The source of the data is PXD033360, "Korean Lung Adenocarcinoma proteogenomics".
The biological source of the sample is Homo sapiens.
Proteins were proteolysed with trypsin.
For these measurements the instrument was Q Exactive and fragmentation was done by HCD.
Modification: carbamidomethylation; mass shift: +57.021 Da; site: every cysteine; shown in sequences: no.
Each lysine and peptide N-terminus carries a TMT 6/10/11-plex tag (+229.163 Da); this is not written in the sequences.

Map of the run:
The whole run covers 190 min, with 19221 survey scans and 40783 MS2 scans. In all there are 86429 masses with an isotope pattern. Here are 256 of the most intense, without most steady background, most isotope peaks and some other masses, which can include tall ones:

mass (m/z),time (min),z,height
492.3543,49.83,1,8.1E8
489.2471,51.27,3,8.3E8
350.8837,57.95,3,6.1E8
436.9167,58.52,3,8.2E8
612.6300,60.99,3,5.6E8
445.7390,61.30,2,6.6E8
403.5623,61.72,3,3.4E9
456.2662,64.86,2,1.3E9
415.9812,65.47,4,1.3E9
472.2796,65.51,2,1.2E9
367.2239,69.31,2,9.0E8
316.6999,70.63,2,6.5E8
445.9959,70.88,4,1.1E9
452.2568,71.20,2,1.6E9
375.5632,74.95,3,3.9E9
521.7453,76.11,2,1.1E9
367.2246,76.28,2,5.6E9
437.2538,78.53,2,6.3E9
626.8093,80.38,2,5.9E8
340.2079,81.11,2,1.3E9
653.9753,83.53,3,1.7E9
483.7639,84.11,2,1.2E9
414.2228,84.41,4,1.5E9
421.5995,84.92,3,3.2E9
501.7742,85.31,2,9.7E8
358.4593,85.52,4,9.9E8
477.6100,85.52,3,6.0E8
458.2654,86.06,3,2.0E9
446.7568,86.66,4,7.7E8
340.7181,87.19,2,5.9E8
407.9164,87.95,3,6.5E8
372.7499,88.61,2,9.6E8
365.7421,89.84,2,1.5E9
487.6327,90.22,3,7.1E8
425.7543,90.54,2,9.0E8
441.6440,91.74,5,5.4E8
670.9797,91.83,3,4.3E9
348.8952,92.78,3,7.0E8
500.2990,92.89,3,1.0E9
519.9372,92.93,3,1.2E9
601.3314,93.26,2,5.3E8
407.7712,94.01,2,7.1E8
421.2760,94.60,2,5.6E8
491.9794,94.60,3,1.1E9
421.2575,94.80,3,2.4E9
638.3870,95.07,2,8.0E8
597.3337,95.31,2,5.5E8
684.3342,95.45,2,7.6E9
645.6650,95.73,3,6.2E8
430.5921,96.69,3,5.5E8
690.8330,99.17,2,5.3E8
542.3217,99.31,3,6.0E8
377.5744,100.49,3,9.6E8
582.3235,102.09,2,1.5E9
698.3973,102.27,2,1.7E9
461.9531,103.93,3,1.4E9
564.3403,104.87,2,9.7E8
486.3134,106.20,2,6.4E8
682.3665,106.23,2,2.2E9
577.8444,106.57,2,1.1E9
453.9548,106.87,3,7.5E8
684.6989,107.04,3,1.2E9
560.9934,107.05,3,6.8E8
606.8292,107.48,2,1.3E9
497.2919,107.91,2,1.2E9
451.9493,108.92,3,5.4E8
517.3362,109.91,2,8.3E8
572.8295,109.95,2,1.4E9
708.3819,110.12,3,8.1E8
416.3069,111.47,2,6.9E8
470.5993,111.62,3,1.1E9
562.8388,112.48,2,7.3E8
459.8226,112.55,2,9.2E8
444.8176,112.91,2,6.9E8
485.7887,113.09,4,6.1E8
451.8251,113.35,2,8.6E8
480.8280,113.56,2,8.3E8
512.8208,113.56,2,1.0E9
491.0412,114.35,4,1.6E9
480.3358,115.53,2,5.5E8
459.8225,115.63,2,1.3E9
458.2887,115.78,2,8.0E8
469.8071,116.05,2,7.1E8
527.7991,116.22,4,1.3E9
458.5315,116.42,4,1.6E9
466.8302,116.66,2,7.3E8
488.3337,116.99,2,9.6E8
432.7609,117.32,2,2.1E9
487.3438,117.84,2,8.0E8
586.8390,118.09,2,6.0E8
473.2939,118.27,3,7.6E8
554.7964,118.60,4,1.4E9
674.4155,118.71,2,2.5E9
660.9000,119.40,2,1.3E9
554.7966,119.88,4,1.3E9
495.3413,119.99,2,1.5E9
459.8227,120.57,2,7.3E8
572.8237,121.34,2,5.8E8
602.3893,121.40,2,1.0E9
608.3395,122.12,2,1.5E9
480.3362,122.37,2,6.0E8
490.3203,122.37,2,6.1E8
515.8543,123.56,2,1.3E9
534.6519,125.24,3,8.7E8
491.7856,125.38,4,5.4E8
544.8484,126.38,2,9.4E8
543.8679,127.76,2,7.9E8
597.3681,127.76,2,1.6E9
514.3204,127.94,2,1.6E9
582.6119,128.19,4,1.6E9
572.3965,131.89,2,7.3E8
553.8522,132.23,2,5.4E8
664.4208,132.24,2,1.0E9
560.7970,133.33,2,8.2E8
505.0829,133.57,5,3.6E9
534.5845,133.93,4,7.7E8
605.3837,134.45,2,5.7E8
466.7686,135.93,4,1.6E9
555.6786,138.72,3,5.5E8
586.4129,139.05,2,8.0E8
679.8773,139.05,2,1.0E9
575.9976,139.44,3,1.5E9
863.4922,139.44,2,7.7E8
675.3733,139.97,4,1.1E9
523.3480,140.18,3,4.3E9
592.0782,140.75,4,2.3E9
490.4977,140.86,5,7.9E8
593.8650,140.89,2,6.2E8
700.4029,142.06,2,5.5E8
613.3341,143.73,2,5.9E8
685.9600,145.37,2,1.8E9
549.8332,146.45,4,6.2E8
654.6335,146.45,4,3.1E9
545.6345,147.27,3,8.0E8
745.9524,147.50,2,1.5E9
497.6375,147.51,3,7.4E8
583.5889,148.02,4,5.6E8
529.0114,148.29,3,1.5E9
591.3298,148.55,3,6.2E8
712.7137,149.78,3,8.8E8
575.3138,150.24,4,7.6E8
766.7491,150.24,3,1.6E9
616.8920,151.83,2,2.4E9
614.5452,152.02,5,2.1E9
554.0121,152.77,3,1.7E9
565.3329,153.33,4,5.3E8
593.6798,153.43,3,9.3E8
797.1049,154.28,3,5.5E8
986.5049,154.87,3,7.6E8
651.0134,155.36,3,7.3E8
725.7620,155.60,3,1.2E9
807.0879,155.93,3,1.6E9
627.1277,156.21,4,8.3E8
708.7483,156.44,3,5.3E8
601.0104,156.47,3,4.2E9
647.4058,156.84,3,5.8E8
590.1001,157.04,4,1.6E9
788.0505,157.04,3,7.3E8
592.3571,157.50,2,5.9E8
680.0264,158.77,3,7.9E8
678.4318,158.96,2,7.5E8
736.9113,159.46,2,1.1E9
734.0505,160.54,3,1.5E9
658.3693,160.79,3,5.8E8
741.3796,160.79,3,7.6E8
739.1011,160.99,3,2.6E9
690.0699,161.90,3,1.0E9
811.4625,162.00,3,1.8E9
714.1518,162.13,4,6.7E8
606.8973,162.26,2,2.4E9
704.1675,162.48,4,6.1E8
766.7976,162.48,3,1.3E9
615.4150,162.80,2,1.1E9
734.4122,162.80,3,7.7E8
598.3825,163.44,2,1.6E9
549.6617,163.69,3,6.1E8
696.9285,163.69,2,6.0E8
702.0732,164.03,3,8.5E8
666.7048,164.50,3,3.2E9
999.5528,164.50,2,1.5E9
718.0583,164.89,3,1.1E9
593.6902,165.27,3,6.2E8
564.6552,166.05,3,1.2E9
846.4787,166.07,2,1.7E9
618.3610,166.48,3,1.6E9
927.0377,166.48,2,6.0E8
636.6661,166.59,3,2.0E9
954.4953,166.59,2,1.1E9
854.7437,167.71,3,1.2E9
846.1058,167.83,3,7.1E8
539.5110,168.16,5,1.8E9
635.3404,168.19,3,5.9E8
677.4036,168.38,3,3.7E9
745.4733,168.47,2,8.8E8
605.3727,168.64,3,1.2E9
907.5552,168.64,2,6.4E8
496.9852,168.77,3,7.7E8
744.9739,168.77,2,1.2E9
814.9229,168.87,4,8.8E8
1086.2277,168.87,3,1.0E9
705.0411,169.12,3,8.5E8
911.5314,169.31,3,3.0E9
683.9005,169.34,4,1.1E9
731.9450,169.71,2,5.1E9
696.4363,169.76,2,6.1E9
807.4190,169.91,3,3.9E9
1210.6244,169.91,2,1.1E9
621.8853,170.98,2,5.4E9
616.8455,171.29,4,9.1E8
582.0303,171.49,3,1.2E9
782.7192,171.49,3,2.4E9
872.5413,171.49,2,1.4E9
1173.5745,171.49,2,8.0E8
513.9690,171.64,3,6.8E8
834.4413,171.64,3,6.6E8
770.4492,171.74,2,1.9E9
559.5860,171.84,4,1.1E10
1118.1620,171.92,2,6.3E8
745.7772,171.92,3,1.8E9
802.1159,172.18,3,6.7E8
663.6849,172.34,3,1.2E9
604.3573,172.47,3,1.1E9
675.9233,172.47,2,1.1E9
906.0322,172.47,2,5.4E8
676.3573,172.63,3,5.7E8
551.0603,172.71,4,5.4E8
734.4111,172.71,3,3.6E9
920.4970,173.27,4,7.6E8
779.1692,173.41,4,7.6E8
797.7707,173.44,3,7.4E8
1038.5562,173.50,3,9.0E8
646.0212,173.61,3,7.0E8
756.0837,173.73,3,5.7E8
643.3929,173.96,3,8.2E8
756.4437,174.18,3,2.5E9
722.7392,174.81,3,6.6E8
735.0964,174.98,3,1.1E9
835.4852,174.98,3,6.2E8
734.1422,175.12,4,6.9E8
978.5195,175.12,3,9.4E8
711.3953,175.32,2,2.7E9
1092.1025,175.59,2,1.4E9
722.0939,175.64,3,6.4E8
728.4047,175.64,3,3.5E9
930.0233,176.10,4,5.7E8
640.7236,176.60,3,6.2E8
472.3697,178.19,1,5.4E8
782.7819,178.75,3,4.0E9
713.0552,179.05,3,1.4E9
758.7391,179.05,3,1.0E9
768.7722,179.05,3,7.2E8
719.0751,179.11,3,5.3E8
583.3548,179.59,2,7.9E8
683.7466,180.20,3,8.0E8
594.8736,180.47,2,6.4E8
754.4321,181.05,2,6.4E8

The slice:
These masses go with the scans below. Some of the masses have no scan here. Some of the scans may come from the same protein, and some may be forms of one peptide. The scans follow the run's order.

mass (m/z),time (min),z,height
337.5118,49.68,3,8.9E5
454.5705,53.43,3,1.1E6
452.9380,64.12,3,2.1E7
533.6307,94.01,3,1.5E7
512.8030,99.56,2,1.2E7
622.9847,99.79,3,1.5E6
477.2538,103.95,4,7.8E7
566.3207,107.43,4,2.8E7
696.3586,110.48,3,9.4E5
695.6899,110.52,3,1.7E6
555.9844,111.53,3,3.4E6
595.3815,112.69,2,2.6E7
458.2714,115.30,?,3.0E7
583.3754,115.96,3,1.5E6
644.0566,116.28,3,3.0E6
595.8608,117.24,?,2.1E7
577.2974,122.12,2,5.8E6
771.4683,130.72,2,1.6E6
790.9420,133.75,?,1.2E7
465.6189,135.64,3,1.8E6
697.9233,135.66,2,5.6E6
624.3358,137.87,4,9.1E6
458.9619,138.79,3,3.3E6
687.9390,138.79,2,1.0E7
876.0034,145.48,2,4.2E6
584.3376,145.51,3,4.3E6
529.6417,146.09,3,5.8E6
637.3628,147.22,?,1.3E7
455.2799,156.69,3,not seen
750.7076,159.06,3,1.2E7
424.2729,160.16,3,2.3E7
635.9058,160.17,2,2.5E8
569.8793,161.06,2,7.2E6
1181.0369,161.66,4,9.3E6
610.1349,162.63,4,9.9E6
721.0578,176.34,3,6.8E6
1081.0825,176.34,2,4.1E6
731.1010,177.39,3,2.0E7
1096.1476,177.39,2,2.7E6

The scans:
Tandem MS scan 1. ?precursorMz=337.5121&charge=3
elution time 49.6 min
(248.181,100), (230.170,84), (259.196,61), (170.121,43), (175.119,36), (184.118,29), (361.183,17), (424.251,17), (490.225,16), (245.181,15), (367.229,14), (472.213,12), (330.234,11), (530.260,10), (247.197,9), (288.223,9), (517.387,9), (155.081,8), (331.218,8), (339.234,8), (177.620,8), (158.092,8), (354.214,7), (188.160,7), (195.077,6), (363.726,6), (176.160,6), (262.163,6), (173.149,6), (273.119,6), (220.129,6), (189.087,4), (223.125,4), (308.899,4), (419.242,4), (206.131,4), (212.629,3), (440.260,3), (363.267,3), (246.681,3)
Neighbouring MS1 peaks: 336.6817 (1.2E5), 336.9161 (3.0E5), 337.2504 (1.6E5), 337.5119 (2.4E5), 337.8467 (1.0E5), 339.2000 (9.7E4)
Rank 1: HGPEADR (leaning, 65%)
Source protein: CCR4-NOT transcription complex subunit 1 (CNOT1, A5YKK6), if the peptide is right
Fragment annotation:
175.119 y_1
361.183 y_3
490.225 y_4
367.229 b_1
184.118 b_1++
424.251 b_2
212.629 b_2++
158.092 y_1-NH3
273.119 y_2-NH3
472.213 y_4-H2O
339.234 a_1
230.170 cleaved tag

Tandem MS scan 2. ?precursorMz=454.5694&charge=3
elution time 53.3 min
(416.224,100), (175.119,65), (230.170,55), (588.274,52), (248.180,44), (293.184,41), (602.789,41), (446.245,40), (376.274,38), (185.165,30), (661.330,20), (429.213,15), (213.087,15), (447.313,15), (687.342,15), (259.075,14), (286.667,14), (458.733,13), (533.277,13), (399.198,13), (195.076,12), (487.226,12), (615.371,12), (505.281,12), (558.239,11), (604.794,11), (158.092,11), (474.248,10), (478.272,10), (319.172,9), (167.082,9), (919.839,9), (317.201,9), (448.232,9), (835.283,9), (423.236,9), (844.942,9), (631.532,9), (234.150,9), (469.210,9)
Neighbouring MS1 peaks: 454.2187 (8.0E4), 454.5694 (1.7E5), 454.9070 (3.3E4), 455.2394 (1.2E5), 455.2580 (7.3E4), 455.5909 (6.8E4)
Rank 1: SESQERPGSR (confident, 99%)
Source protein: La-related protein 1B (LARP1B, Q659C4)
Fragment annotation:
175.119 y_1
319.172 y_3
416.224 y_4
286.667 y_5++
458.733 y_8++
317.201 b_1
446.245 b_2
533.277 b_3
661.330 b_4
158.092 y_1-NH3
399.198 y_4-NH3
505.281 a_3
230.170 cleaved tag

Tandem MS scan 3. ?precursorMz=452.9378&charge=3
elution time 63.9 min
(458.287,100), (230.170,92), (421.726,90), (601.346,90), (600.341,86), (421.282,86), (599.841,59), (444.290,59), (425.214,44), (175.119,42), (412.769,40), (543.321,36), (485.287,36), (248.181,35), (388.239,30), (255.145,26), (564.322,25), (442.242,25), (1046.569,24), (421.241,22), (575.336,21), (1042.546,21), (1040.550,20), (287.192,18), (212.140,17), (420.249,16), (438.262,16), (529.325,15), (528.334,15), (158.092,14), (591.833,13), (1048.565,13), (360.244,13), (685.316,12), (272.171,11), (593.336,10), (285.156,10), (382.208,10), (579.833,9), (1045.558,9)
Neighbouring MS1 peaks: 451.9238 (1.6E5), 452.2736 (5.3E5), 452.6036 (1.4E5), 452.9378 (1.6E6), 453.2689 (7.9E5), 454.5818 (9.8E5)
Rank 1: GTP(ox)GKP(ox)GPR (leaning, 75%)
Source protein: Collagen alpha-1(V) chain (COL5A1, P20908), if the peptide is right
Fragment annotation:
175.119 y_1
272.171 y_2
442.242 y_4
485.287 y_7++
287.192 b_1
388.239 b_2
458.287 b_5++
543.321 b_7++
158.092 y_1-NH3
255.145 y_2-NH3
425.214 y_4-NH3
420.249 y_6-NH3++
360.244 a_2
528.334 internal-P(ox)GK
230.170 cleaved tag

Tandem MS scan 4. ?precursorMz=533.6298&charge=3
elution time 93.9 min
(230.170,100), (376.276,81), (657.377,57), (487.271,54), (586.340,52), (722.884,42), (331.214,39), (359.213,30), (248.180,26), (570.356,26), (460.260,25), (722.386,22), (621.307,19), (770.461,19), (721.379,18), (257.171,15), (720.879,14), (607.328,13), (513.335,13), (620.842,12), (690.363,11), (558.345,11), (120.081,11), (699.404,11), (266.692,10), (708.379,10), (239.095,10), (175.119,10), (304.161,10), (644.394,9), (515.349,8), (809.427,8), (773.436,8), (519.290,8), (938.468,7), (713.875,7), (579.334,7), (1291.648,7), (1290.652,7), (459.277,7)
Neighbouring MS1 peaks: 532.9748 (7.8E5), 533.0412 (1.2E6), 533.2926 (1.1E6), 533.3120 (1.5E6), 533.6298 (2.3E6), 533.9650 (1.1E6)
Rank 1: ETFTTEERK (confident, 99%)
Source protein: 2-oxoadipate dehydrogenase complex component E1 (DHTKD1, Q96HY7)
Fragment annotation:
376.276 y_1
266.692 y_2++
331.214 y_3++
620.842 y_8++
359.213 b_1
460.260 b_2
607.328 b_3
708.379 b_4
809.427 b_5
938.468 b_6
515.349 y_2-NH3
644.394 y_3-NH3
773.436 y_4-NH3
690.363 b_4-H2O
579.334 a_3
120.081 imm(F)
230.170 cleaved tag

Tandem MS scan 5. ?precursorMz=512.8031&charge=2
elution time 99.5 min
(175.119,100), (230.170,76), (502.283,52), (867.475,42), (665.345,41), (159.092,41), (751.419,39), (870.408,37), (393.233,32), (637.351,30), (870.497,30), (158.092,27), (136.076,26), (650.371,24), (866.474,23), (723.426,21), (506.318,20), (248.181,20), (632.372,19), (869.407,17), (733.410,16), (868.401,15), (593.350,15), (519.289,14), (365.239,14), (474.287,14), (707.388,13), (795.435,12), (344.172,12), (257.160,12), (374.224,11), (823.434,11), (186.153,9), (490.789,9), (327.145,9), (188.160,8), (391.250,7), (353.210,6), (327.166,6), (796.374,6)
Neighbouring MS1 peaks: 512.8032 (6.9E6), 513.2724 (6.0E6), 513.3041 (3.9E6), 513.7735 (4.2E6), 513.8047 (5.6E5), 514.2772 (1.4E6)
Rank 1: YISGTVR (confident, 98%)
Source protein: Brefeldin A-inhibited guanine nucleotide-exchange protein 1 (ARFGEF1, Q9Y6D6)
Fragment annotation:
175.119 y_1
519.289 y_5
632.372 y_6
393.233 b_1
506.318 b_2
593.350 b_3
650.371 b_4
751.419 b_5
158.092 y_1-NH3
257.160 y_2-NH3
733.410 b_5-H2O
365.239 a_1
723.426 a_5
136.076 imm(Y)
230.170 cleaved tag

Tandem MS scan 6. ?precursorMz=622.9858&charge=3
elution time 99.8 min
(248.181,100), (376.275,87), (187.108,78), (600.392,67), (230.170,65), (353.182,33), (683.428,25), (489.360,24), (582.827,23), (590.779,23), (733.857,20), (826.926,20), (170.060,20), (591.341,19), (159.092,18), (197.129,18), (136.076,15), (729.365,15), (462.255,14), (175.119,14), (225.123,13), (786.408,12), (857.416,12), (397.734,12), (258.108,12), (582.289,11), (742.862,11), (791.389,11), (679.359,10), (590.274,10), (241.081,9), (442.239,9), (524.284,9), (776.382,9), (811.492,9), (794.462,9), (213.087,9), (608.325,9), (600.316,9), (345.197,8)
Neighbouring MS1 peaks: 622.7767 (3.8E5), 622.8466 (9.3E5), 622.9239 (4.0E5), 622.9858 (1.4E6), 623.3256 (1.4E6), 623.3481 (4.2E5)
Rank 1: SGPEEQPRDTASPVPA (fairly confident, 90%)
Source protein: Distal membrane-arm assembly complex protein 2 (DMAC2, Q9NW81)
Fragment annotation:
187.108 y_2
600.316 b_4
729.365 b_5
857.416 b_6
742.862 b_12++
791.389 b_13++
733.857 b_12-H2O++
230.170 cleaved tag

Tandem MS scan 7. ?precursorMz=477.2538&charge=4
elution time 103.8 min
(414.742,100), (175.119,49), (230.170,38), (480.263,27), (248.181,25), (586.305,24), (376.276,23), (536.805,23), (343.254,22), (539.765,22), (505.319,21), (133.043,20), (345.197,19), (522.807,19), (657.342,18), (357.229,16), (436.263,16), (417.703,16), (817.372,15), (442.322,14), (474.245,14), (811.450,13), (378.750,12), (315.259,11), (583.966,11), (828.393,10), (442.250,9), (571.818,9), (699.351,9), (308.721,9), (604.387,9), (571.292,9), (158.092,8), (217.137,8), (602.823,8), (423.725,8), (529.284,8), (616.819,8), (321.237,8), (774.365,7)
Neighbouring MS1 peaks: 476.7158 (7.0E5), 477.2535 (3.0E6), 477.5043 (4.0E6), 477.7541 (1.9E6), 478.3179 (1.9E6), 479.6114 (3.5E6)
Rank 1: IVRDDMLCAGNTRR (confident, 99%)
Source protein: Tryptase beta-2 (TPSB2, P20231) (or a close relative)
Fragment annotation:
175.119 y_1
417.703 y_7++
474.245 y_8++
539.765 y_9++
343.254 b_1
442.322 b_2
357.229 b_4++
414.742 b_5++
480.263 b_6++
536.805 b_7++
616.819 b_8++
158.092 y_1-NH3
529.284 y_4-NH3
586.305 y_5-NH3
657.342 y_6-NH3
817.372 y_7-NH3
811.450 b_5-NH3
315.259 a_1
133.043 imm(C(cam))
230.170 cleaved tag

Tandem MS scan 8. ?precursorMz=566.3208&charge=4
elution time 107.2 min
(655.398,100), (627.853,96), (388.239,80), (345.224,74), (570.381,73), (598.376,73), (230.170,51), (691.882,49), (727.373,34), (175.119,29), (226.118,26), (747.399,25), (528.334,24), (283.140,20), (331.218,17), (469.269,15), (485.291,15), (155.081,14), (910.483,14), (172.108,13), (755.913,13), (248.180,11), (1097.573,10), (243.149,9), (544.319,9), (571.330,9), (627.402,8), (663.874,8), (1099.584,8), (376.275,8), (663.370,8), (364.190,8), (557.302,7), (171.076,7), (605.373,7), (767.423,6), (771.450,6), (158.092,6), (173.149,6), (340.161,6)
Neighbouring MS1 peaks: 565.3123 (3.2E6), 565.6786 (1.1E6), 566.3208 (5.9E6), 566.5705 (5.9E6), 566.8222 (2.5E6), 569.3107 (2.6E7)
Rank 1: TGPIGPQGAP(ox)GKP(ox)GPDGLR (leaning, 75%)
Source protein: Collagen alpha-1(V) chain (COL5A1, P20908), if the peptide is right
Fragment annotation:
175.119 y_1
345.224 y_3
557.302 y_5
727.373 y_7
364.190 y_7++
571.330 y_9++
627.853 y_10++
663.370 y_11++
691.882 y_12++
755.913 y_13++
331.218 b_1
388.239 b_2
485.291 b_3
598.376 b_4
655.398 b_5
158.092 y_1-NH3
747.399 y_13-NH3++
570.381 a_4
627.402 a_5
155.081 internal-GP
171.076 internal-P(ox)G
226.118 internal-PQ
283.140 internal-GPQ
340.161 internal-GPQG
528.334 internal-P(ox)GK
230.170 cleaved tag
663.874 y_11++ isotope

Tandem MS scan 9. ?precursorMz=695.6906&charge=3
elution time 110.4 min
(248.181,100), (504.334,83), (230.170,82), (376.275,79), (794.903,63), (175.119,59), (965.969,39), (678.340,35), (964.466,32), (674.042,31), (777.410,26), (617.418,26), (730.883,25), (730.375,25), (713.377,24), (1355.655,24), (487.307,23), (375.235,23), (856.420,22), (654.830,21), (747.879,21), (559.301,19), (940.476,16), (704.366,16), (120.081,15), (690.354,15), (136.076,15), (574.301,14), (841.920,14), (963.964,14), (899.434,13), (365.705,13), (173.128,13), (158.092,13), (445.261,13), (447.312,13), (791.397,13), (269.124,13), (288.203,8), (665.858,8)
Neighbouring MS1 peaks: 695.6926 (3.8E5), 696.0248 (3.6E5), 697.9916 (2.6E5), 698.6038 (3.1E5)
Rank 1: SQERPGNFYVSSESIR (confident, 99%)
Source protein: Phosphoinositide 3-kinase adapter protein 1 (PIK3AP1, Q6ZUJ8)
Fragment annotation:
175.119 y_1
288.203 y_2
375.235 y_3
678.340 y_6
777.410 y_7
940.476 y_8
1355.655 y_12
445.261 b_2
574.301 b_3
365.705 b_4++
654.830 b_9++
704.366 b_10++
747.879 b_11++
791.397 b_12++
899.434 b_14++
158.092 y_1-NH3
713.377 b_4-NH3
269.124 internal-PGN
120.081 imm(F)
136.076 imm(Y)
230.170 cleaved tag

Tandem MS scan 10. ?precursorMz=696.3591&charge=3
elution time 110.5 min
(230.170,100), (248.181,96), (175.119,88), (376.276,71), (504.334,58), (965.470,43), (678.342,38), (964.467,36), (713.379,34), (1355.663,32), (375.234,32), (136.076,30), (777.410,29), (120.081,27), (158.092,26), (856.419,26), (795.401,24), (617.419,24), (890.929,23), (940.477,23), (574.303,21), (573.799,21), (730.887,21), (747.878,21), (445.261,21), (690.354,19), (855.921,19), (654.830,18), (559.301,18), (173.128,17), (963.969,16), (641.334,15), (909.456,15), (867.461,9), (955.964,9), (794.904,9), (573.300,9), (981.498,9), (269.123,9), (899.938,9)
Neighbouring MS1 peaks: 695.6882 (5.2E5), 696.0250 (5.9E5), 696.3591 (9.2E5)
Rank 1: SQERPGNFYVSSESIR as its M+2 isotope (confident, 99%)
Source protein: Phosphoinositide 3-kinase adapter protein 1 (PIK3AP1, Q6ZUJ8)
Fragment annotation:
175.119 y_1
375.234 y_3
678.342 y_6
777.410 y_7
940.477 y_8
1355.663 y_12
445.261 b_2
574.303 b_3
573.300 b_8++
654.830 b_9++
747.878 b_11++
855.921 b_13++
955.964 b_15++
158.092 y_1-NH3
713.379 b_4-NH3
867.461 b_6-NH3
981.498 b_7-NH3
890.929 b_14-NH3++
269.123 internal-PGN
120.081 imm(F)
136.076 imm(Y)
230.170 cleaved tag
573.799 b_8++ isotope
856.419 b_13++ isotope

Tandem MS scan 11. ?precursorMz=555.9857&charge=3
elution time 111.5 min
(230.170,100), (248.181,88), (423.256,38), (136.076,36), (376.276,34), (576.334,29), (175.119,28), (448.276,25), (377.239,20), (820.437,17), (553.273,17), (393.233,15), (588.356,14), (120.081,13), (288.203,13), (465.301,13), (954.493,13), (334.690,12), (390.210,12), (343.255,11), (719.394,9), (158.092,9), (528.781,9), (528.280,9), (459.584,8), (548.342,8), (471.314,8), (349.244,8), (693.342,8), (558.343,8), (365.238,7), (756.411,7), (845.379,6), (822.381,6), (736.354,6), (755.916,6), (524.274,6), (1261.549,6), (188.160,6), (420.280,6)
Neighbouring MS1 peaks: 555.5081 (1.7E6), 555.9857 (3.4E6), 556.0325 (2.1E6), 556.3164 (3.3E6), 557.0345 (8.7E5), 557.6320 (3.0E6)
Rank 1: LQSFDSPERK as its M+1 isotope (confident, 99%)
Source protein: RNA-binding protein 6 (RBM6, P78332)
Fragment annotation:
376.276 y_1
423.256 y_5++
343.255 b_1
471.314 b_2
558.343 b_3
820.437 b_5
120.081 imm(F)
230.170 cleaved tag

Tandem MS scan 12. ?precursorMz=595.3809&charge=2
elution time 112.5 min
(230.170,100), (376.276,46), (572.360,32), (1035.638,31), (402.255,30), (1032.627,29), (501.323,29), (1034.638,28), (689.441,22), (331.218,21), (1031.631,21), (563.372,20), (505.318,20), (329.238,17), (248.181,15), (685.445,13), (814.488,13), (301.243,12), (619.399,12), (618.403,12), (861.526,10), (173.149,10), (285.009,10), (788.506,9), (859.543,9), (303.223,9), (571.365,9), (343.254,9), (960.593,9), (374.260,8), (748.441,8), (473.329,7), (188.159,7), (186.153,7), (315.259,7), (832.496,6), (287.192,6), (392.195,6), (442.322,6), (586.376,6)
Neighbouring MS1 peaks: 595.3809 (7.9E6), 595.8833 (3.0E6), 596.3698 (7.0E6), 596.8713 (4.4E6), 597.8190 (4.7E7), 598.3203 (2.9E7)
Rank 1: TAVAIEK (confident, 99%)
Source protein: Protein Niban 1 (NIBAN1, Q9BZQ8)
Fragment annotation:
376.276 y_1
505.318 y_2
618.403 y_3
689.441 y_4
788.506 y_5
859.543 y_6
331.218 b_1
402.255 b_2
501.323 b_3
572.360 b_4
685.445 b_5
814.488 b_6
303.223 a_1
374.260 a_2
473.329 a_3
586.376 precursor-H2O++
230.170 cleaved tag

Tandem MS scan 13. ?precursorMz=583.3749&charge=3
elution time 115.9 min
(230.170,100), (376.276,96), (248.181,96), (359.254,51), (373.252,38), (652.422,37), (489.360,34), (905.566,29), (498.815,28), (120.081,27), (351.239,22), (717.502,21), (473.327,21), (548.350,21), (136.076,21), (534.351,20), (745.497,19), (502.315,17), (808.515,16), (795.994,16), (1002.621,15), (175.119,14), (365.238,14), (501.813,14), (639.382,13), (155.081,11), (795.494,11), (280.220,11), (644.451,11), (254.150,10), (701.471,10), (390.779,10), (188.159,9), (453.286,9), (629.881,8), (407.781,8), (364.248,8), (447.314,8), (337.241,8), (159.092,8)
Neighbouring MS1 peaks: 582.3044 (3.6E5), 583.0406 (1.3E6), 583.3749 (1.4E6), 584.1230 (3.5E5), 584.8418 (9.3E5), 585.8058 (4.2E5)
Rank 1: KGTPPGVYIK as its M+1 isotope (confident, 99%)
Source protein: Granzyme H (GZMH, P20718)
Fragment annotation:
376.276 y_1
489.360 y_2
652.422 y_3
808.515 y_5
905.566 y_6
453.286 y_6++
1002.621 y_7
501.813 y_7++
644.451 b_2
745.497 b_3
373.252 b_3++
498.815 b_6++
548.350 b_7++
629.881 b_8++
364.248 b_3-H2O++
717.502 a_3
155.081 internal-PG
254.150 internal-PGV
136.076 imm(Y)
230.170 cleaved tag
502.315 y_7++ isotope

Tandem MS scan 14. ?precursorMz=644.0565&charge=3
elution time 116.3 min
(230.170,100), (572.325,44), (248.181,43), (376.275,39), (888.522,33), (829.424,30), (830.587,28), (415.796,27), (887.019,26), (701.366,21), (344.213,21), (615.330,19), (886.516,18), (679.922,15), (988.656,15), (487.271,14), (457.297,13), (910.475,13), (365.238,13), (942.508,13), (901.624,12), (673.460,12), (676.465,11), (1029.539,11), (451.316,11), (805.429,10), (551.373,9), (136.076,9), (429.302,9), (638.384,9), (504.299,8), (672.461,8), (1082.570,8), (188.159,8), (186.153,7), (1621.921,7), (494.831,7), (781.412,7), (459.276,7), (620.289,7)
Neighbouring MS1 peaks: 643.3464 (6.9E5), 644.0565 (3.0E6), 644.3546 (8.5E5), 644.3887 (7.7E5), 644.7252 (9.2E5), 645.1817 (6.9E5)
Rank 1: NLDEQLSAPKK (confident, 99%)
Source protein: CCR4-NOT transcription complex subunit 1 (CNOT1, A5YKK6)
Fragment annotation:
376.275 y_1
830.587 y_3
415.796 y_3++
901.624 y_4
451.316 y_4++
988.656 y_5
494.831 y_5++
551.373 y_6++
679.922 y_8++
344.213 b_1
457.297 b_2
572.325 b_3
701.366 b_4
829.424 b_5
942.508 b_6
1029.539 b_7
1082.570 b_8-H2O
429.302 a_2
638.384 precursor-NH3+++
230.170 cleaved tag

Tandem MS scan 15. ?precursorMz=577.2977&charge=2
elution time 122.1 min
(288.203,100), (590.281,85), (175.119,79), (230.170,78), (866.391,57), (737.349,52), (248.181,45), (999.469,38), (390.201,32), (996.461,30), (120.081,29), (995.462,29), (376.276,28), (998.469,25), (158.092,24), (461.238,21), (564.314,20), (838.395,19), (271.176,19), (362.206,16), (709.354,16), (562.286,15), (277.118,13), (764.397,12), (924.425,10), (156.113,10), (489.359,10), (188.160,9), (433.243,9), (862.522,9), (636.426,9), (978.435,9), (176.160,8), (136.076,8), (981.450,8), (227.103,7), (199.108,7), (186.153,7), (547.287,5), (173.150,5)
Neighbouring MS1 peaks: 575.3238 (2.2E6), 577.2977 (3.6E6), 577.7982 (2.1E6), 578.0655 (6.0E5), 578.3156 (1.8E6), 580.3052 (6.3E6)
Rank 1: CAEFELR (confident, 99%)
Source protein: 1-phosphatidylinositol 4,5-bisphosphate phosphodiesterase gamma-2 (PLCG2, P16885)
Fragment annotation:
175.119 y_1
288.203 y_2
564.314 y_4
764.397 y_6
390.201 b_1
461.238 b_2
590.281 b_3
737.349 b_4
866.391 b_5
158.092 y_1-NH3
271.176 y_2-NH3
547.287 y_4-NH3
362.206 a_1
433.243 a_2
562.286 a_3
709.354 a_4
838.395 a_5
277.118 internal-EF
120.081 imm(F)
230.170 cleaved tag

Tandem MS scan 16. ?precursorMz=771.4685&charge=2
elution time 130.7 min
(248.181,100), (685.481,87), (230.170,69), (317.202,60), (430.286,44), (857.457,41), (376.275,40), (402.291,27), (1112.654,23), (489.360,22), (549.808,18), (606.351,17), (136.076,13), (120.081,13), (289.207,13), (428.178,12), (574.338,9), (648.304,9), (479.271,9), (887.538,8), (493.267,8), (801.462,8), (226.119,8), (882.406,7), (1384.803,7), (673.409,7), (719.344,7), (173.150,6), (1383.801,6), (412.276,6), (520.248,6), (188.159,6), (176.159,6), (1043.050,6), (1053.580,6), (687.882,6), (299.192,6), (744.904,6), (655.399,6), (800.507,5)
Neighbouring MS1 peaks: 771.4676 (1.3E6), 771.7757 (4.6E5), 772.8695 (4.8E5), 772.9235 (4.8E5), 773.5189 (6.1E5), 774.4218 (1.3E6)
Rank 1: SLPQSDPVLK (confident, 99%)
Source protein: Glyoxalase domain-containing protein 4 (GLOD4, Q9HC38)
Fragment annotation:
376.275 y_1
489.360 y_2
685.481 y_4
800.507 y_5
887.538 y_6
1112.654 y_8
317.202 b_1
430.286 b_2
655.399 b_4
857.457 b_6
1053.580 b_8
412.276 b_2-H2O
289.207 a_1
402.291 a_2
226.119 internal-PQ
428.178 internal-PQSD
230.170 cleaved tag

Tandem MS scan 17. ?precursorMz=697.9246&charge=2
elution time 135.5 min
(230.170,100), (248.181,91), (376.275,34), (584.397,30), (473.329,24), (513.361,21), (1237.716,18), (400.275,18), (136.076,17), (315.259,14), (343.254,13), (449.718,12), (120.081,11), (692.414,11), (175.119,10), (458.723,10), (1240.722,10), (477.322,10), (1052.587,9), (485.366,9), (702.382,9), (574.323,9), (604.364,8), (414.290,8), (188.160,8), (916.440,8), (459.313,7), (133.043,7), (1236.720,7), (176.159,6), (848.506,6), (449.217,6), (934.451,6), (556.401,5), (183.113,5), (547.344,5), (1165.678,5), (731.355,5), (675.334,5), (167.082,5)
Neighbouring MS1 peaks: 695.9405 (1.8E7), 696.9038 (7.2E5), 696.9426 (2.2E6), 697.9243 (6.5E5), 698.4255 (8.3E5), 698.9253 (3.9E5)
Rank 1: LGFGVSQTK (confident, 99%)
Source protein: N-acetylneuraminate lyase (NPL, Q9BXD5)
Fragment annotation:
376.275 y_1
477.322 y_2
692.414 y_4
848.506 y_6
1052.587 y_8
343.254 b_1
400.275 b_2
547.344 b_3
604.364 b_4
459.313 y_2-H2O
315.259 a_1
120.081 imm(F)
230.170 cleaved tag

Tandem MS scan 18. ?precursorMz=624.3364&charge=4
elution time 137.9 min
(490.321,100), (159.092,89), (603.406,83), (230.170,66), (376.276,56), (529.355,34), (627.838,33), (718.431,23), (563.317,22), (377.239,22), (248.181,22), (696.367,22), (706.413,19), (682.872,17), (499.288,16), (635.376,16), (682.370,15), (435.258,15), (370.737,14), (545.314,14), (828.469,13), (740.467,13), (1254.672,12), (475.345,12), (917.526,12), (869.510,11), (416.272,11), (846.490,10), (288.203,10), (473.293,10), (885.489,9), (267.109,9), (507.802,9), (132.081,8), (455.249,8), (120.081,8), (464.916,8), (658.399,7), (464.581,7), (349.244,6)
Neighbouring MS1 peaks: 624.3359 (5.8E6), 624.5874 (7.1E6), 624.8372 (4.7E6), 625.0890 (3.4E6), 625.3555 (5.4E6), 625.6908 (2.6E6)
Rank 1: FLIHEQQEHWAQDLNK (confident, 99%)
Source protein: 1-phosphatidylinositol 4,5-bisphosphate phosphodiesterase gamma-2 (PLCG2, P16885)
Fragment annotation:
376.276 y_1
718.431 y_4
846.490 y_5
917.526 y_6
377.239 b_1
490.321 b_2
603.406 b_3
740.467 b_4
370.737 b_4++
869.510 b_5
435.258 b_5++
499.288 b_6++
563.317 b_7++
1254.672 b_8
627.838 b_8++
696.367 b_9++
464.581 b_9+++
473.293 y_2-NH3
349.244 a_1
267.109 internal-HE
120.081 imm(F)
159.092 imm(W)
230.170 cleaved tag
464.916 b_9+++ isotope

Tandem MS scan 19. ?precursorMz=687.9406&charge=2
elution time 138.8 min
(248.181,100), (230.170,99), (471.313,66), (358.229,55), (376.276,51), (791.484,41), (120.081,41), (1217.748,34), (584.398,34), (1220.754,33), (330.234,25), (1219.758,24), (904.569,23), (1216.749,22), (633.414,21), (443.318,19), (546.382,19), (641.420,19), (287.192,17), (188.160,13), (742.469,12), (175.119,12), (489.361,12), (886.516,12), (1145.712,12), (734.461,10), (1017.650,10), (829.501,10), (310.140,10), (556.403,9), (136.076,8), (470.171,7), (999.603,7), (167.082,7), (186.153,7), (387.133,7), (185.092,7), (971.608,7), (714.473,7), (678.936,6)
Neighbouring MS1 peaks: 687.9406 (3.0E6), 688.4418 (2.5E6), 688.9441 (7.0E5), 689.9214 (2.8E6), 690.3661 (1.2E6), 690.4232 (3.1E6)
Rank 1: GALLGTSGLK (confident, 99%)
Source protein: Death-associated protein kinase 3 (DAPK3, O43293)
Fragment annotation:
376.276 y_1
489.361 y_2
546.382 y_3
633.414 y_4
734.461 y_5
791.484 y_6
904.569 y_7
1017.650 y_8
287.192 b_1
358.229 b_2
471.313 b_3
584.398 b_4
641.420 b_5
742.469 b_6
829.501 b_7
886.516 b_8
999.603 b_9
330.234 a_2
443.318 a_3
556.403 a_4
714.473 a_6
971.608 a_9
678.936 precursor-H2O++
230.170 cleaved tag

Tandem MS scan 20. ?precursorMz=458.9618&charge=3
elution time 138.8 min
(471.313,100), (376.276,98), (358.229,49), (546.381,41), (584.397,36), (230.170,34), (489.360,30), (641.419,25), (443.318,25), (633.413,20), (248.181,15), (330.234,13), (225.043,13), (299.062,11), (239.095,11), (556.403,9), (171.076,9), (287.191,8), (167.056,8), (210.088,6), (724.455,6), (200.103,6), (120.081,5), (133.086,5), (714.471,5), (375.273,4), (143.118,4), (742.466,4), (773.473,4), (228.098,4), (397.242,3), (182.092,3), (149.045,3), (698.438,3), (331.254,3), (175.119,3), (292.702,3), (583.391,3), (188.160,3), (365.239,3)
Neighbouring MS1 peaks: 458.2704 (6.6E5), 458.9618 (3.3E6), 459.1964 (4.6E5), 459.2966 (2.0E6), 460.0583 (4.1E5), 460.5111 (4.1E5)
The same neutral mass as scan 19, at another charge and at about the same time. Recurring here: that scan's b_3, b_4, b_5, b_6, y_1, y_2, y_3 and y_4.
Rank 1: GALLGTSGLK (confident, 99%)
Source protein: Death-associated protein kinase 3 (DAPK3, O43293)
Fragment annotation:
376.276 y_1
489.360 y_2
546.381 y_3
633.413 y_4
287.191 b_1
358.229 b_2
471.313 b_3
584.397 b_4
641.419 b_5
742.466 b_6
773.473 y_6-H2O
724.455 b_6-H2O
330.234 a_2
443.318 a_3
556.403 a_4
714.471 a_6
230.170 cleaved tag

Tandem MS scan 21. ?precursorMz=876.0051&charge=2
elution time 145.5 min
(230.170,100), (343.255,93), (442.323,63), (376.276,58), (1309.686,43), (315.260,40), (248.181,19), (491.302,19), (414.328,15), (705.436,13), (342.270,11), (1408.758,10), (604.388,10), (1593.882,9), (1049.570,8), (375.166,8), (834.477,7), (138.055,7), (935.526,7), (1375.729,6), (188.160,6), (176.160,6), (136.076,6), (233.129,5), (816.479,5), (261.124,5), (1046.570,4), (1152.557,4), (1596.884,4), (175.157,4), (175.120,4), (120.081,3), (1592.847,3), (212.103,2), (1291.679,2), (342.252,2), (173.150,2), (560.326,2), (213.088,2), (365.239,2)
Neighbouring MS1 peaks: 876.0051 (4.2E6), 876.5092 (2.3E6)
Rank 1: IVPYNTETLDK (confident, 99%)
Source protein: Phosphoinositide 3-kinase adapter protein 1 (PIK3AP1, Q6ZUJ8)
Fragment annotation:
376.276 y_1
491.302 y_2
604.388 y_3
705.436 y_4
834.477 y_5
935.526 y_6
1049.570 y_7
1309.686 y_9
1408.758 y_10
343.255 b_1
442.323 b_2
816.479 b_5
1046.570 b_7
1375.729 b_10
1291.679 y_9-H2O
315.260 a_1
414.328 a_2
233.129 internal-PY-CO
261.124 internal-PY
375.166 internal-PYN
136.076 imm(Y)
230.170 cleaved tag

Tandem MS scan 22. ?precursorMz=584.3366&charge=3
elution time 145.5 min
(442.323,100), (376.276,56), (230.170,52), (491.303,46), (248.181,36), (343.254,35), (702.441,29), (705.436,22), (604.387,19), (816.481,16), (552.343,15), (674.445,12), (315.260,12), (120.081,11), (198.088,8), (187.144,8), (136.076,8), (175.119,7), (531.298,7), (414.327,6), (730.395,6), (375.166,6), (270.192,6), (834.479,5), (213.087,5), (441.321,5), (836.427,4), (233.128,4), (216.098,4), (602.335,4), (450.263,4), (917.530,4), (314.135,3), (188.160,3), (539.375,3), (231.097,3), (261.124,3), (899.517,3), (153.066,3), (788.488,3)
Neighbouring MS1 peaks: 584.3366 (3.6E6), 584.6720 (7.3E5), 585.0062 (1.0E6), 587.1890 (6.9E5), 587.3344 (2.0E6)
Same neutral mass as scan 21, at another charge and at about the same time. Shared peaks include scan 21's b_1, b_2, b_5, y_1, y_2, y_3, y_4 and y_5.
Rank 1: IVPYNTETLDK (confident, 99%)
Source protein: Phosphoinositide 3-kinase adapter protein 1 (PIK3AP1, Q6ZUJ8)
Fragment annotation:
376.276 y_1
491.303 y_2
604.387 y_3
705.436 y_4
834.479 y_5
343.254 b_1
442.323 b_2
539.375 b_3
702.441 b_4
816.481 b_5
917.530 b_6
899.517 b_6-H2O
315.260 a_1
414.327 a_2
674.445 a_4
788.488 a_5
198.088 internal-NT-H2O
213.087 internal-TE-H2O
216.098 internal-NT
231.097 internal-TE
233.128 internal-PY-CO
261.124 internal-PY
375.166 internal-PYN
136.076 imm(Y)
230.170 cleaved tag

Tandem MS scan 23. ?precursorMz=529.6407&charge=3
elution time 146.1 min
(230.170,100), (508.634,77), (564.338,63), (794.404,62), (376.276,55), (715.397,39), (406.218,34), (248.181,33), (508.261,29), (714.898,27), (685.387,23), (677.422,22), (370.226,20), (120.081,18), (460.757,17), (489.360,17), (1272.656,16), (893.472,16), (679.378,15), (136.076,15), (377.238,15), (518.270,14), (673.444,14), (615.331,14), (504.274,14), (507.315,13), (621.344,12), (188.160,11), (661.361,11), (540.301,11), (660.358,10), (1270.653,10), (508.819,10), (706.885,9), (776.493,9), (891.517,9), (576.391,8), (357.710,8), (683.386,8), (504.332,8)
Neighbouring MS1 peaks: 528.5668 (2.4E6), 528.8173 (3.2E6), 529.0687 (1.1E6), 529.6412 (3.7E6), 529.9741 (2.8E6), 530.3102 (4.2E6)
Rank 1: FYRDVLGMK (confident, 99%)
Source protein: Glyoxalase domain-containing protein 4 (GLOD4, Q9HC38)
Fragment annotation:
376.276 y_1
507.315 y_2
564.338 y_3
677.422 y_4
776.493 y_5
891.517 y_6
377.238 b_1
540.301 b_2
406.218 b_4++
679.378 b_3-NH3
794.404 b_4-NH3
893.472 b_5-NH3
120.081 imm(F)
136.076 imm(Y)
230.170 cleaved tag

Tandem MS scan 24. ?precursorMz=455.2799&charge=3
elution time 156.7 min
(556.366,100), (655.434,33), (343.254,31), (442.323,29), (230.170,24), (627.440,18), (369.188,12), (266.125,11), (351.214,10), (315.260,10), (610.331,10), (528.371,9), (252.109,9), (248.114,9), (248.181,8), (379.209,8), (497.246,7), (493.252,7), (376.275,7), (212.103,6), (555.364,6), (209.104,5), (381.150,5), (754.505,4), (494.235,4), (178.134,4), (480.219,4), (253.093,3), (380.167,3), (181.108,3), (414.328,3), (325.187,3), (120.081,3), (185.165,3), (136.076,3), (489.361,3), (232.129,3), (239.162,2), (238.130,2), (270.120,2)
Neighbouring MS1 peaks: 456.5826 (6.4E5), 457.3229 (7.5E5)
Rank 1: LVNVVLGAHNV (confident, 99%)
Source protein: Myeloblastin (PRTN3, P24158)
Fragment annotation:
232.129 y_2
369.188 y_3
497.246 y_5
610.331 y_6
343.254 b_1
442.323 b_2
556.366 b_3
655.434 b_4
754.505 b_5
212.103 y_4-NH3++
480.219 y_5-NH3
315.260 a_1
414.328 a_2
528.371 a_3
627.440 a_4
181.108 internal-AH-CO
209.104 internal-AH
252.109 internal-HN
266.125 internal-GAH
379.209 internal-LGAH
380.167 internal-GAHN
230.170 cleaved tag

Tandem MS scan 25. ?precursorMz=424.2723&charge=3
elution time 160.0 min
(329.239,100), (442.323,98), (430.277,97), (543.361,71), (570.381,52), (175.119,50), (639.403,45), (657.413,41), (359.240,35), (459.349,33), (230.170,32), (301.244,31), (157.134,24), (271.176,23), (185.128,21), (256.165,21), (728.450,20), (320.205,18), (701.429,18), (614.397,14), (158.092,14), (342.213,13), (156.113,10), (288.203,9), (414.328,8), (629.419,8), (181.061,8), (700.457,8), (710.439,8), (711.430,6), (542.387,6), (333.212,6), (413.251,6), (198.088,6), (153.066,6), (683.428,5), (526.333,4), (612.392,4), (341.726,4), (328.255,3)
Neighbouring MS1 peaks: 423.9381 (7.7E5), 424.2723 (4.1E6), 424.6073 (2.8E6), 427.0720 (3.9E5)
Rank 1: VLQSALAAIR (confident, 99%)
Source protein: Interleukin enhancer-binding factor 2 (ILF2, Q12905)
Fragment annotation:
175.119 y_1
288.203 y_2
359.240 y_3
430.277 y_4
543.361 y_5
614.397 y_6
701.429 y_7
329.239 b_1
442.323 b_2
570.381 b_3
657.413 b_4
728.450 b_5
158.092 y_1-NH3
271.176 y_2-NH3
342.213 y_3-NH3
413.251 y_4-NH3
526.333 y_5-NH3
639.403 b_4-H2O
710.439 b_5-H2O
711.430 b_5-NH3
301.244 a_1
414.328 a_2
542.387 a_3
629.419 a_4
700.457 a_5
157.134 internal-AL-CO
185.128 internal-AL
256.165 internal-ALA
230.170 cleaved tag

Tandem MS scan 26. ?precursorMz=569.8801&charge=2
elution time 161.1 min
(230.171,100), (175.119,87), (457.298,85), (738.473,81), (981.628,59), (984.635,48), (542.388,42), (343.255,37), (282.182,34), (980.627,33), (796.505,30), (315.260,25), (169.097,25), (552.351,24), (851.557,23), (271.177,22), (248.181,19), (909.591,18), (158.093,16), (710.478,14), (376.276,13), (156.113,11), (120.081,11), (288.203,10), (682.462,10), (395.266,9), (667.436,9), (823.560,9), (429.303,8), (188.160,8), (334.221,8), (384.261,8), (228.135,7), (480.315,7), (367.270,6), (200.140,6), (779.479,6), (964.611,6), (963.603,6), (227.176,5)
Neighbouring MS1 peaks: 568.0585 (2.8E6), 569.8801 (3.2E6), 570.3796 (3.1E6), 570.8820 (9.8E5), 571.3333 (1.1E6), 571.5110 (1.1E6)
Rank 1: LNIPAILR (confident, 99%)
Source protein: PHD finger protein 14 (PHF14, O94880)
Fragment annotation:
175.119 y_1
288.203 y_2
682.462 y_6
796.505 y_7
343.255 b_1
457.298 b_2
667.436 b_4
738.473 b_5
851.557 b_6
158.093 y_1-NH3
271.177 y_2-NH3
384.261 y_3-NH3
552.351 y_5-NH3
779.479 y_7-NH3
315.260 a_1
429.303 a_2
542.388 a_3
710.478 a_5
823.560 a_6
169.097 internal-PA
200.140 internal-NI-CO
227.176 internal-IL
228.135 internal-NI
282.182 internal-IPA
395.266 internal-IPAI
230.171 cleaved tag

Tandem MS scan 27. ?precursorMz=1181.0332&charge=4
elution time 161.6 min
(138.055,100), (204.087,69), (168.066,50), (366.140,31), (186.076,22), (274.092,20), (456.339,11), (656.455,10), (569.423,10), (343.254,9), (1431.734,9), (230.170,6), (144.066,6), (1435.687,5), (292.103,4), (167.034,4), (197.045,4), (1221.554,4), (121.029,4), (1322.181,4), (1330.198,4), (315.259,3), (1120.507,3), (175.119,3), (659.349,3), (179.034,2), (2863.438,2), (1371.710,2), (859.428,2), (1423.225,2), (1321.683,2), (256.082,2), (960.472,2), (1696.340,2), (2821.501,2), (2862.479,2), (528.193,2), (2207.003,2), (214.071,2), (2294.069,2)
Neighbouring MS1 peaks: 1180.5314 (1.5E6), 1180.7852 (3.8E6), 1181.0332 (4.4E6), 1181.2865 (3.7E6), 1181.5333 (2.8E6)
Rank 1: IIISPEENVTLTCTAENQLER, glycosylated (about 2061 Da of glycan, composition uncertain), taking the precursor as the M+1 isotope peak (fairly confident, 90%)
Source protein: CD166 antigen (ALCAM, Q13740)
Fragment annotation:
175.119 y_1
659.349 y_5
859.428 y_7
960.472 y_8
1120.507 y_9
1221.554 y_10
1435.687 y_12
343.254 b_1
456.339 b_2
569.423 b_3
656.455 b_4
315.259 a_1
138.055 oxonium HexNAc fragment
144.066 oxonium HexNAc fragment
168.066 oxonium HexNAc-2H2O
186.076 oxonium HexNAc-H2O
204.087 oxonium HexNAc
366.140 oxonium HexHexNAc
528.193 oxonium Hex2HexNAc
1330.198 Y0++
1431.734 Y1++
2862.479 Y1
230.170 cleaved tag

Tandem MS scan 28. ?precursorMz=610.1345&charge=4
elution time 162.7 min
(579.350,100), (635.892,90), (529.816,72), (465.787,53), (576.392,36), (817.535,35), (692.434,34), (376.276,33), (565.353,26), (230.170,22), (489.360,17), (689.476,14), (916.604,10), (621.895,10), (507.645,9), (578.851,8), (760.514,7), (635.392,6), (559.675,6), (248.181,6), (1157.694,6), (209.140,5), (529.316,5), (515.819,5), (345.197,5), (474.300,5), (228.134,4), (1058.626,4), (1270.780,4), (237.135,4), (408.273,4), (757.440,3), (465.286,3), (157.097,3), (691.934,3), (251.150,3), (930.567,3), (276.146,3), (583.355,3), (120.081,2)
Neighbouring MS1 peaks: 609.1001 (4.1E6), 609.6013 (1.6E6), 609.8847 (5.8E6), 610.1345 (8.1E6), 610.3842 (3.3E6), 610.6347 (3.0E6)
Rank 1: DKLDQVIIHVGALSLK as its M+1 isotope (confident, 99%)
Source protein: N-acetylneuraminate lyase (NPL, Q9BXD5)
Fragment annotation:
376.276 y_1
489.360 y_2
576.392 y_3
689.476 y_4
760.514 y_5
817.535 y_6
916.604 y_7
345.197 b_1
408.273 b_3++
930.567 b_4
465.787 b_4++
1058.626 b_5
529.816 b_5++
1157.694 b_6
579.350 b_6++
1270.780 b_7
635.892 b_7++
692.434 b_8++
507.645 b_9+++
559.675 b_11+++
583.355 b_12+++
157.097 internal-VG
209.140 internal-HV-CO
228.134 internal-QV
237.135 internal-HV
251.150 internal-IH
230.170 cleaved tag

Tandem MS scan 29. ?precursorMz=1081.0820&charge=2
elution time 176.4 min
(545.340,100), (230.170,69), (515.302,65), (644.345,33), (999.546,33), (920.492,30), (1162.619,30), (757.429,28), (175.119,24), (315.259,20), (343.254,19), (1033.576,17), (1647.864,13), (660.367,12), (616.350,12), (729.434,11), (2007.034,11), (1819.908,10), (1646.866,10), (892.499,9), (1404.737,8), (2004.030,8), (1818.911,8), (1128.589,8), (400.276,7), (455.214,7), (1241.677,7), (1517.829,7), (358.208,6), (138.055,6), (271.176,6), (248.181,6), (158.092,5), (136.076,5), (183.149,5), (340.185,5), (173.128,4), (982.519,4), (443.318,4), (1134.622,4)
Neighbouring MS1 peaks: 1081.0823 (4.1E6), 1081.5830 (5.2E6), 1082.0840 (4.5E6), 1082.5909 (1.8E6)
Rank 1: IGDELYLEPLEDGLSLR (confident, 99%)
Source protein: Cell cycle checkpoint control protein RAD9A (RAD9A, Q99638)
Fragment annotation:
175.119 y_1
545.340 y_5
660.367 y_6
999.546 y_9
1128.589 y_10
1241.677 y_11
1404.737 y_12
1517.829 y_13
1646.866 y_14
1818.911 y_16
343.254 b_1
400.276 b_2
515.302 b_3
644.345 b_4
757.429 b_5
920.492 b_6
1033.576 b_7
1162.619 b_8
158.092 y_1-NH3
271.176 y_2-NH3
358.208 y_3-NH3
982.519 y_9-NH3
315.259 a_1
616.350 a_4
729.434 a_5
892.499 a_6
1134.622 a_8
340.185 internal-LEP
455.214 internal-PLED
136.076 imm(Y)
230.170 cleaved tag
1647.864 y_14 isotope
1819.908 y_16 isotope

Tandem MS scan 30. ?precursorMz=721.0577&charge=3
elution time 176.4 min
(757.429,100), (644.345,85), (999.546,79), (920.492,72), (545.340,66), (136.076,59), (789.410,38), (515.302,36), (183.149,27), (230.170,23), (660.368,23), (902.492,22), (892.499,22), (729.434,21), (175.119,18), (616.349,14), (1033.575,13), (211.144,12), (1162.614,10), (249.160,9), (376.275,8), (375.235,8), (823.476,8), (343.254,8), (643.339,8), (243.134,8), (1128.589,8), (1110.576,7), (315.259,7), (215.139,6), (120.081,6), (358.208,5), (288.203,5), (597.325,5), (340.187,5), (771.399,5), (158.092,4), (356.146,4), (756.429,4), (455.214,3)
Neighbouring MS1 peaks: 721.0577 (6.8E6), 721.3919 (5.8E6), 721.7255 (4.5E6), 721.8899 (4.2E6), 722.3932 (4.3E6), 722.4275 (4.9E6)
Same neutral mass as scan 29, in a different charge state and at about the same time. Shared peaks include that scan's b_6, b_7, b_8, y_1, y_5, y_6, y_9 and y_10.
Rank 1: IGDELYLEPLEDGLSLR (confident, 99%)
Source protein: Cell cycle checkpoint control protein RAD9A (RAD9A, Q99638)
Fragment annotation:
175.119 y_1
288.203 y_2
375.235 y_3
545.340 y_5
660.368 y_6
789.410 y_7
902.492 y_8
999.546 y_9
1128.589 y_10
343.254 b_1
515.302 b_3
644.345 b_4
757.429 b_5
920.492 b_6
1033.575 b_7
1162.614 b_8
158.092 y_1-NH3
358.208 y_3-NH3
643.339 y_6-NH3
771.399 y_7-H2O
1110.576 y_10-H2O
315.259 a_1
616.349 a_4
729.434 a_5
892.499 a_6
183.149 internal-PL-CO
211.144 internal-PL
215.139 internal-EL-CO
243.134 internal-EL
340.187 internal-LEP
455.214 internal-PLED
136.076 imm(Y)
230.170 cleaved tag

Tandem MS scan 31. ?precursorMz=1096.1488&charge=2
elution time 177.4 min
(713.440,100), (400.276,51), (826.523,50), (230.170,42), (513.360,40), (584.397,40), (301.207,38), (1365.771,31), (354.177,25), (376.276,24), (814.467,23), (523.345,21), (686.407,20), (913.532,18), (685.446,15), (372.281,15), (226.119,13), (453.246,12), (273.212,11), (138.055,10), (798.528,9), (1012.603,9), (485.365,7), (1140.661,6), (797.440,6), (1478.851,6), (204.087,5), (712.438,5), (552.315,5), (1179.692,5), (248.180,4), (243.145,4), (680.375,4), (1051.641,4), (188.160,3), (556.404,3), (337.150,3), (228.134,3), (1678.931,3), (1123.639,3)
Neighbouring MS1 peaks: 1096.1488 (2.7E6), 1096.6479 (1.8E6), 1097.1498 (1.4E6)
Rank 1: AVLAELPQQVVQYFK (confident, 99%)
Source protein: Copine-2 (CPNE2, Q96FN4)
Fragment annotation:
376.276 y_1
523.345 y_2
686.407 y_3
814.467 y_4
913.532 y_5
1012.603 y_6
1140.661 y_7
1365.771 y_9
1478.851 y_10
1678.931 y_12
301.207 b_1
400.276 b_2
513.360 b_3
584.397 b_4
713.440 b_5
826.523 b_6
1051.641 b_8
1179.692 b_9
797.440 y_4-NH3
1123.639 y_7-NH3
273.212 a_1
372.281 a_2
485.365 a_3
556.404 a_4
685.446 a_5
798.528 a_6
226.119 internal-PQ
228.134 internal-QV
354.177 internal-PQQ
453.246 internal-PQQV
552.315 internal-PQQVV
680.375 internal-PQQVVQ
230.170 cleaved tag

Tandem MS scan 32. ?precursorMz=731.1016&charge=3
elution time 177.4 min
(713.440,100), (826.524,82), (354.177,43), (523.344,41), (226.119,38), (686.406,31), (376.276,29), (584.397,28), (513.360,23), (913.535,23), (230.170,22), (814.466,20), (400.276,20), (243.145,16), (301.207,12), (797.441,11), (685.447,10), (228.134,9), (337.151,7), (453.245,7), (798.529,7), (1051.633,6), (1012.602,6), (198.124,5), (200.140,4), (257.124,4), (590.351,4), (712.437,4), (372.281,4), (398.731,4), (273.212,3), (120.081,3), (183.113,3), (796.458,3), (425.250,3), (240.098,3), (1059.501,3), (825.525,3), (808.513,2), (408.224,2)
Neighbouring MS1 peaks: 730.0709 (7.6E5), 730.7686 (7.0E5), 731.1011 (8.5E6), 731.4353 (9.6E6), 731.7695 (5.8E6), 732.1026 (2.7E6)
Same neutral mass as scan 31, at another charge and at about the same time. Shared peaks include that scan's b_6, b_8, y_1, y_2, y_3, y_4, y_5 and y_6.
Rank 1: AVLAELPQQVVQYFK (confident, 99%)
Source protein: Copine-2 (CPNE2, Q96FN4)
Fragment annotation:
376.276 y_1
523.344 y_2
686.406 y_3
814.466 y_4
913.535 y_5
1012.602 y_6
301.207 b_1
400.276 b_2
513.360 b_3
584.397 b_4
713.440 b_5
826.524 b_6
1051.633 b_8
796.458 y_4-H2O
797.441 y_4-NH3
808.513 b_6-H2O
273.212 a_1
372.281 a_2
685.447 a_5
798.529 a_6
198.124 internal-PQ-CO
200.140 internal-QV-CO
226.119 internal-PQ
228.134 internal-QV
257.124 internal-QQ
354.177 internal-PQQ
453.245 internal-PQQV
120.081 imm(F)
230.170 cleaved tag

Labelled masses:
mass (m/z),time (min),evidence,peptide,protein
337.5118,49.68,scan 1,HGPEADR (uncertain),"CNOT1, if the peptide is right"
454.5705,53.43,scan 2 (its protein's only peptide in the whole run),SESQERPGSR,LARP1B (rests on one peptide)
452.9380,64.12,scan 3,GTP(ox)GKP(ox)GPR (uncertain),"COL5A1, if the peptide is right"
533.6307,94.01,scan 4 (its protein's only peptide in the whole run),ETFTTEERK,DHTKD1 (rests on one peptide)
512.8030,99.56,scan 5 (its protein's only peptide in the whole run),YISGTVR,ARFGEF1 (rests on one peptide)
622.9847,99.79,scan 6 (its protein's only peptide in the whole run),SGPEEQPRDTASPVPA,DMAC2 (rests on one peptide)
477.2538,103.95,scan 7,IVRDDMLCAGNTRR,TPSB2 (or a close relative)
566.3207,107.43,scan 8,TGPIGPQGAP(ox)GKP(ox)GPDGLR (uncertain),"COL5A1, if the peptide is right"
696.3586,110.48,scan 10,SQERPGNFYVSSESIR as its M+2 isotope,PIK3AP1
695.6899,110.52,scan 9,SQERPGNFYVSSESIR,PIK3AP1
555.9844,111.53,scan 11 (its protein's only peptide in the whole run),LQSFDSPERK as its M+1 isotope,RBM6 (rests on one peptide)
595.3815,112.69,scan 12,TAVAIEK,NIBAN1
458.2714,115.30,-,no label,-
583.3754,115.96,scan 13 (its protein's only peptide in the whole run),KGTPPGVYIK as its M+1 isotope,GZMH (rests on one peptide)
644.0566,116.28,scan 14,NLDEQLSAPKK,CNOT1
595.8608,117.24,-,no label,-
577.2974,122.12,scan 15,CAEFELR,PLCG2
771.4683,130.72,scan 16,SLPQSDPVLK,GLOD4
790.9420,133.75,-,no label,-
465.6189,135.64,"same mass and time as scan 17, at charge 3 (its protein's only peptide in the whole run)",LGFGVSQTK,NPL (rests on one peptide)
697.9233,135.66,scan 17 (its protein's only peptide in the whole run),LGFGVSQTK,NPL (rests on one peptide)
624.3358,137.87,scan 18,FLIHEQQEHWAQDLNK,PLCG2
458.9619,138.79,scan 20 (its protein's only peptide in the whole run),GALLGTSGLK,DAPK3 (rests on one peptide)
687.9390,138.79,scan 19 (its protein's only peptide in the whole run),GALLGTSGLK,DAPK3 (rests on one peptide)
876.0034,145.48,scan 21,IVPYNTETLDK,PIK3AP1
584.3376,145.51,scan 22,IVPYNTETLDK,PIK3AP1
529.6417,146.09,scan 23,FYRDVLGMK,GLOD4
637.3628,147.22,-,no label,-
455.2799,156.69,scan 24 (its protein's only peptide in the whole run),LVNVVLGAHNV,PRTN3 (rests on one peptide)
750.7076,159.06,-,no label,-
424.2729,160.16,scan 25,VLQSALAAIR,ILF2
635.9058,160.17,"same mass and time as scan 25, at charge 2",VLQSALAAIR,ILF2
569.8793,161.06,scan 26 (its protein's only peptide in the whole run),LNIPAILR,PHF14 (rests on one peptide)
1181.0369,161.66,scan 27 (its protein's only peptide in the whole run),"IIISPEENVTLTCTAENQLER carrying about 2061 Da of N-glycan of unsettled composition, taking the precursor as the M+1 isotope peak",ALCAM (rests on one peptide)
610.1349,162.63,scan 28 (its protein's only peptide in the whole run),DKLDQVIIHVGALSLK as its M+1 isotope,NPL (rests on one peptide)
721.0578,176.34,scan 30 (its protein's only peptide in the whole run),IGDELYLEPLEDGLSLR,RAD9A (rests on one peptide)
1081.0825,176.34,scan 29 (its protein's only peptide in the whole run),IGDELYLEPLEDGLSLR,RAD9A (rests on one peptide)
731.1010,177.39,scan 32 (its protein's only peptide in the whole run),AVLAELPQQVVQYFK,CPNE2 (rests on one peptide)
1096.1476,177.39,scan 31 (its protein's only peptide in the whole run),AVLAELPQQVVQYFK,CPNE2 (rests on one peptide)

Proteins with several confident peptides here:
- Scans 9, 10, 21 and 22: 2 peptides of Phosphoinositide 3-kinase adapter protein 1 (PIK3AP1, Q6ZUJ8). These scans cover residues 289-299 and 562-577 of its 805 residues.
- Scans 15 and 18: 2 peptides of 1-phosphatidylinositol 4,5-bisphosphate phosphodiesterase gamma-2 (PLCG2, P16885). These scans cover residues 249-264 and 624-630 of its 1265 residues.
- Scans 16 and 23: 2 peptides of Glyoxalase domain-containing protein 4 (GLOD4, Q9HC38). These scans cover residues 22-30 and 146-155 of its 313 residues.
- Scans 17 and 28: 2 peptides of N-acetylneuraminate lyase (NPL, Q9BXD5). These scans cover residues 76-91 and 259-267 of its 320 residues.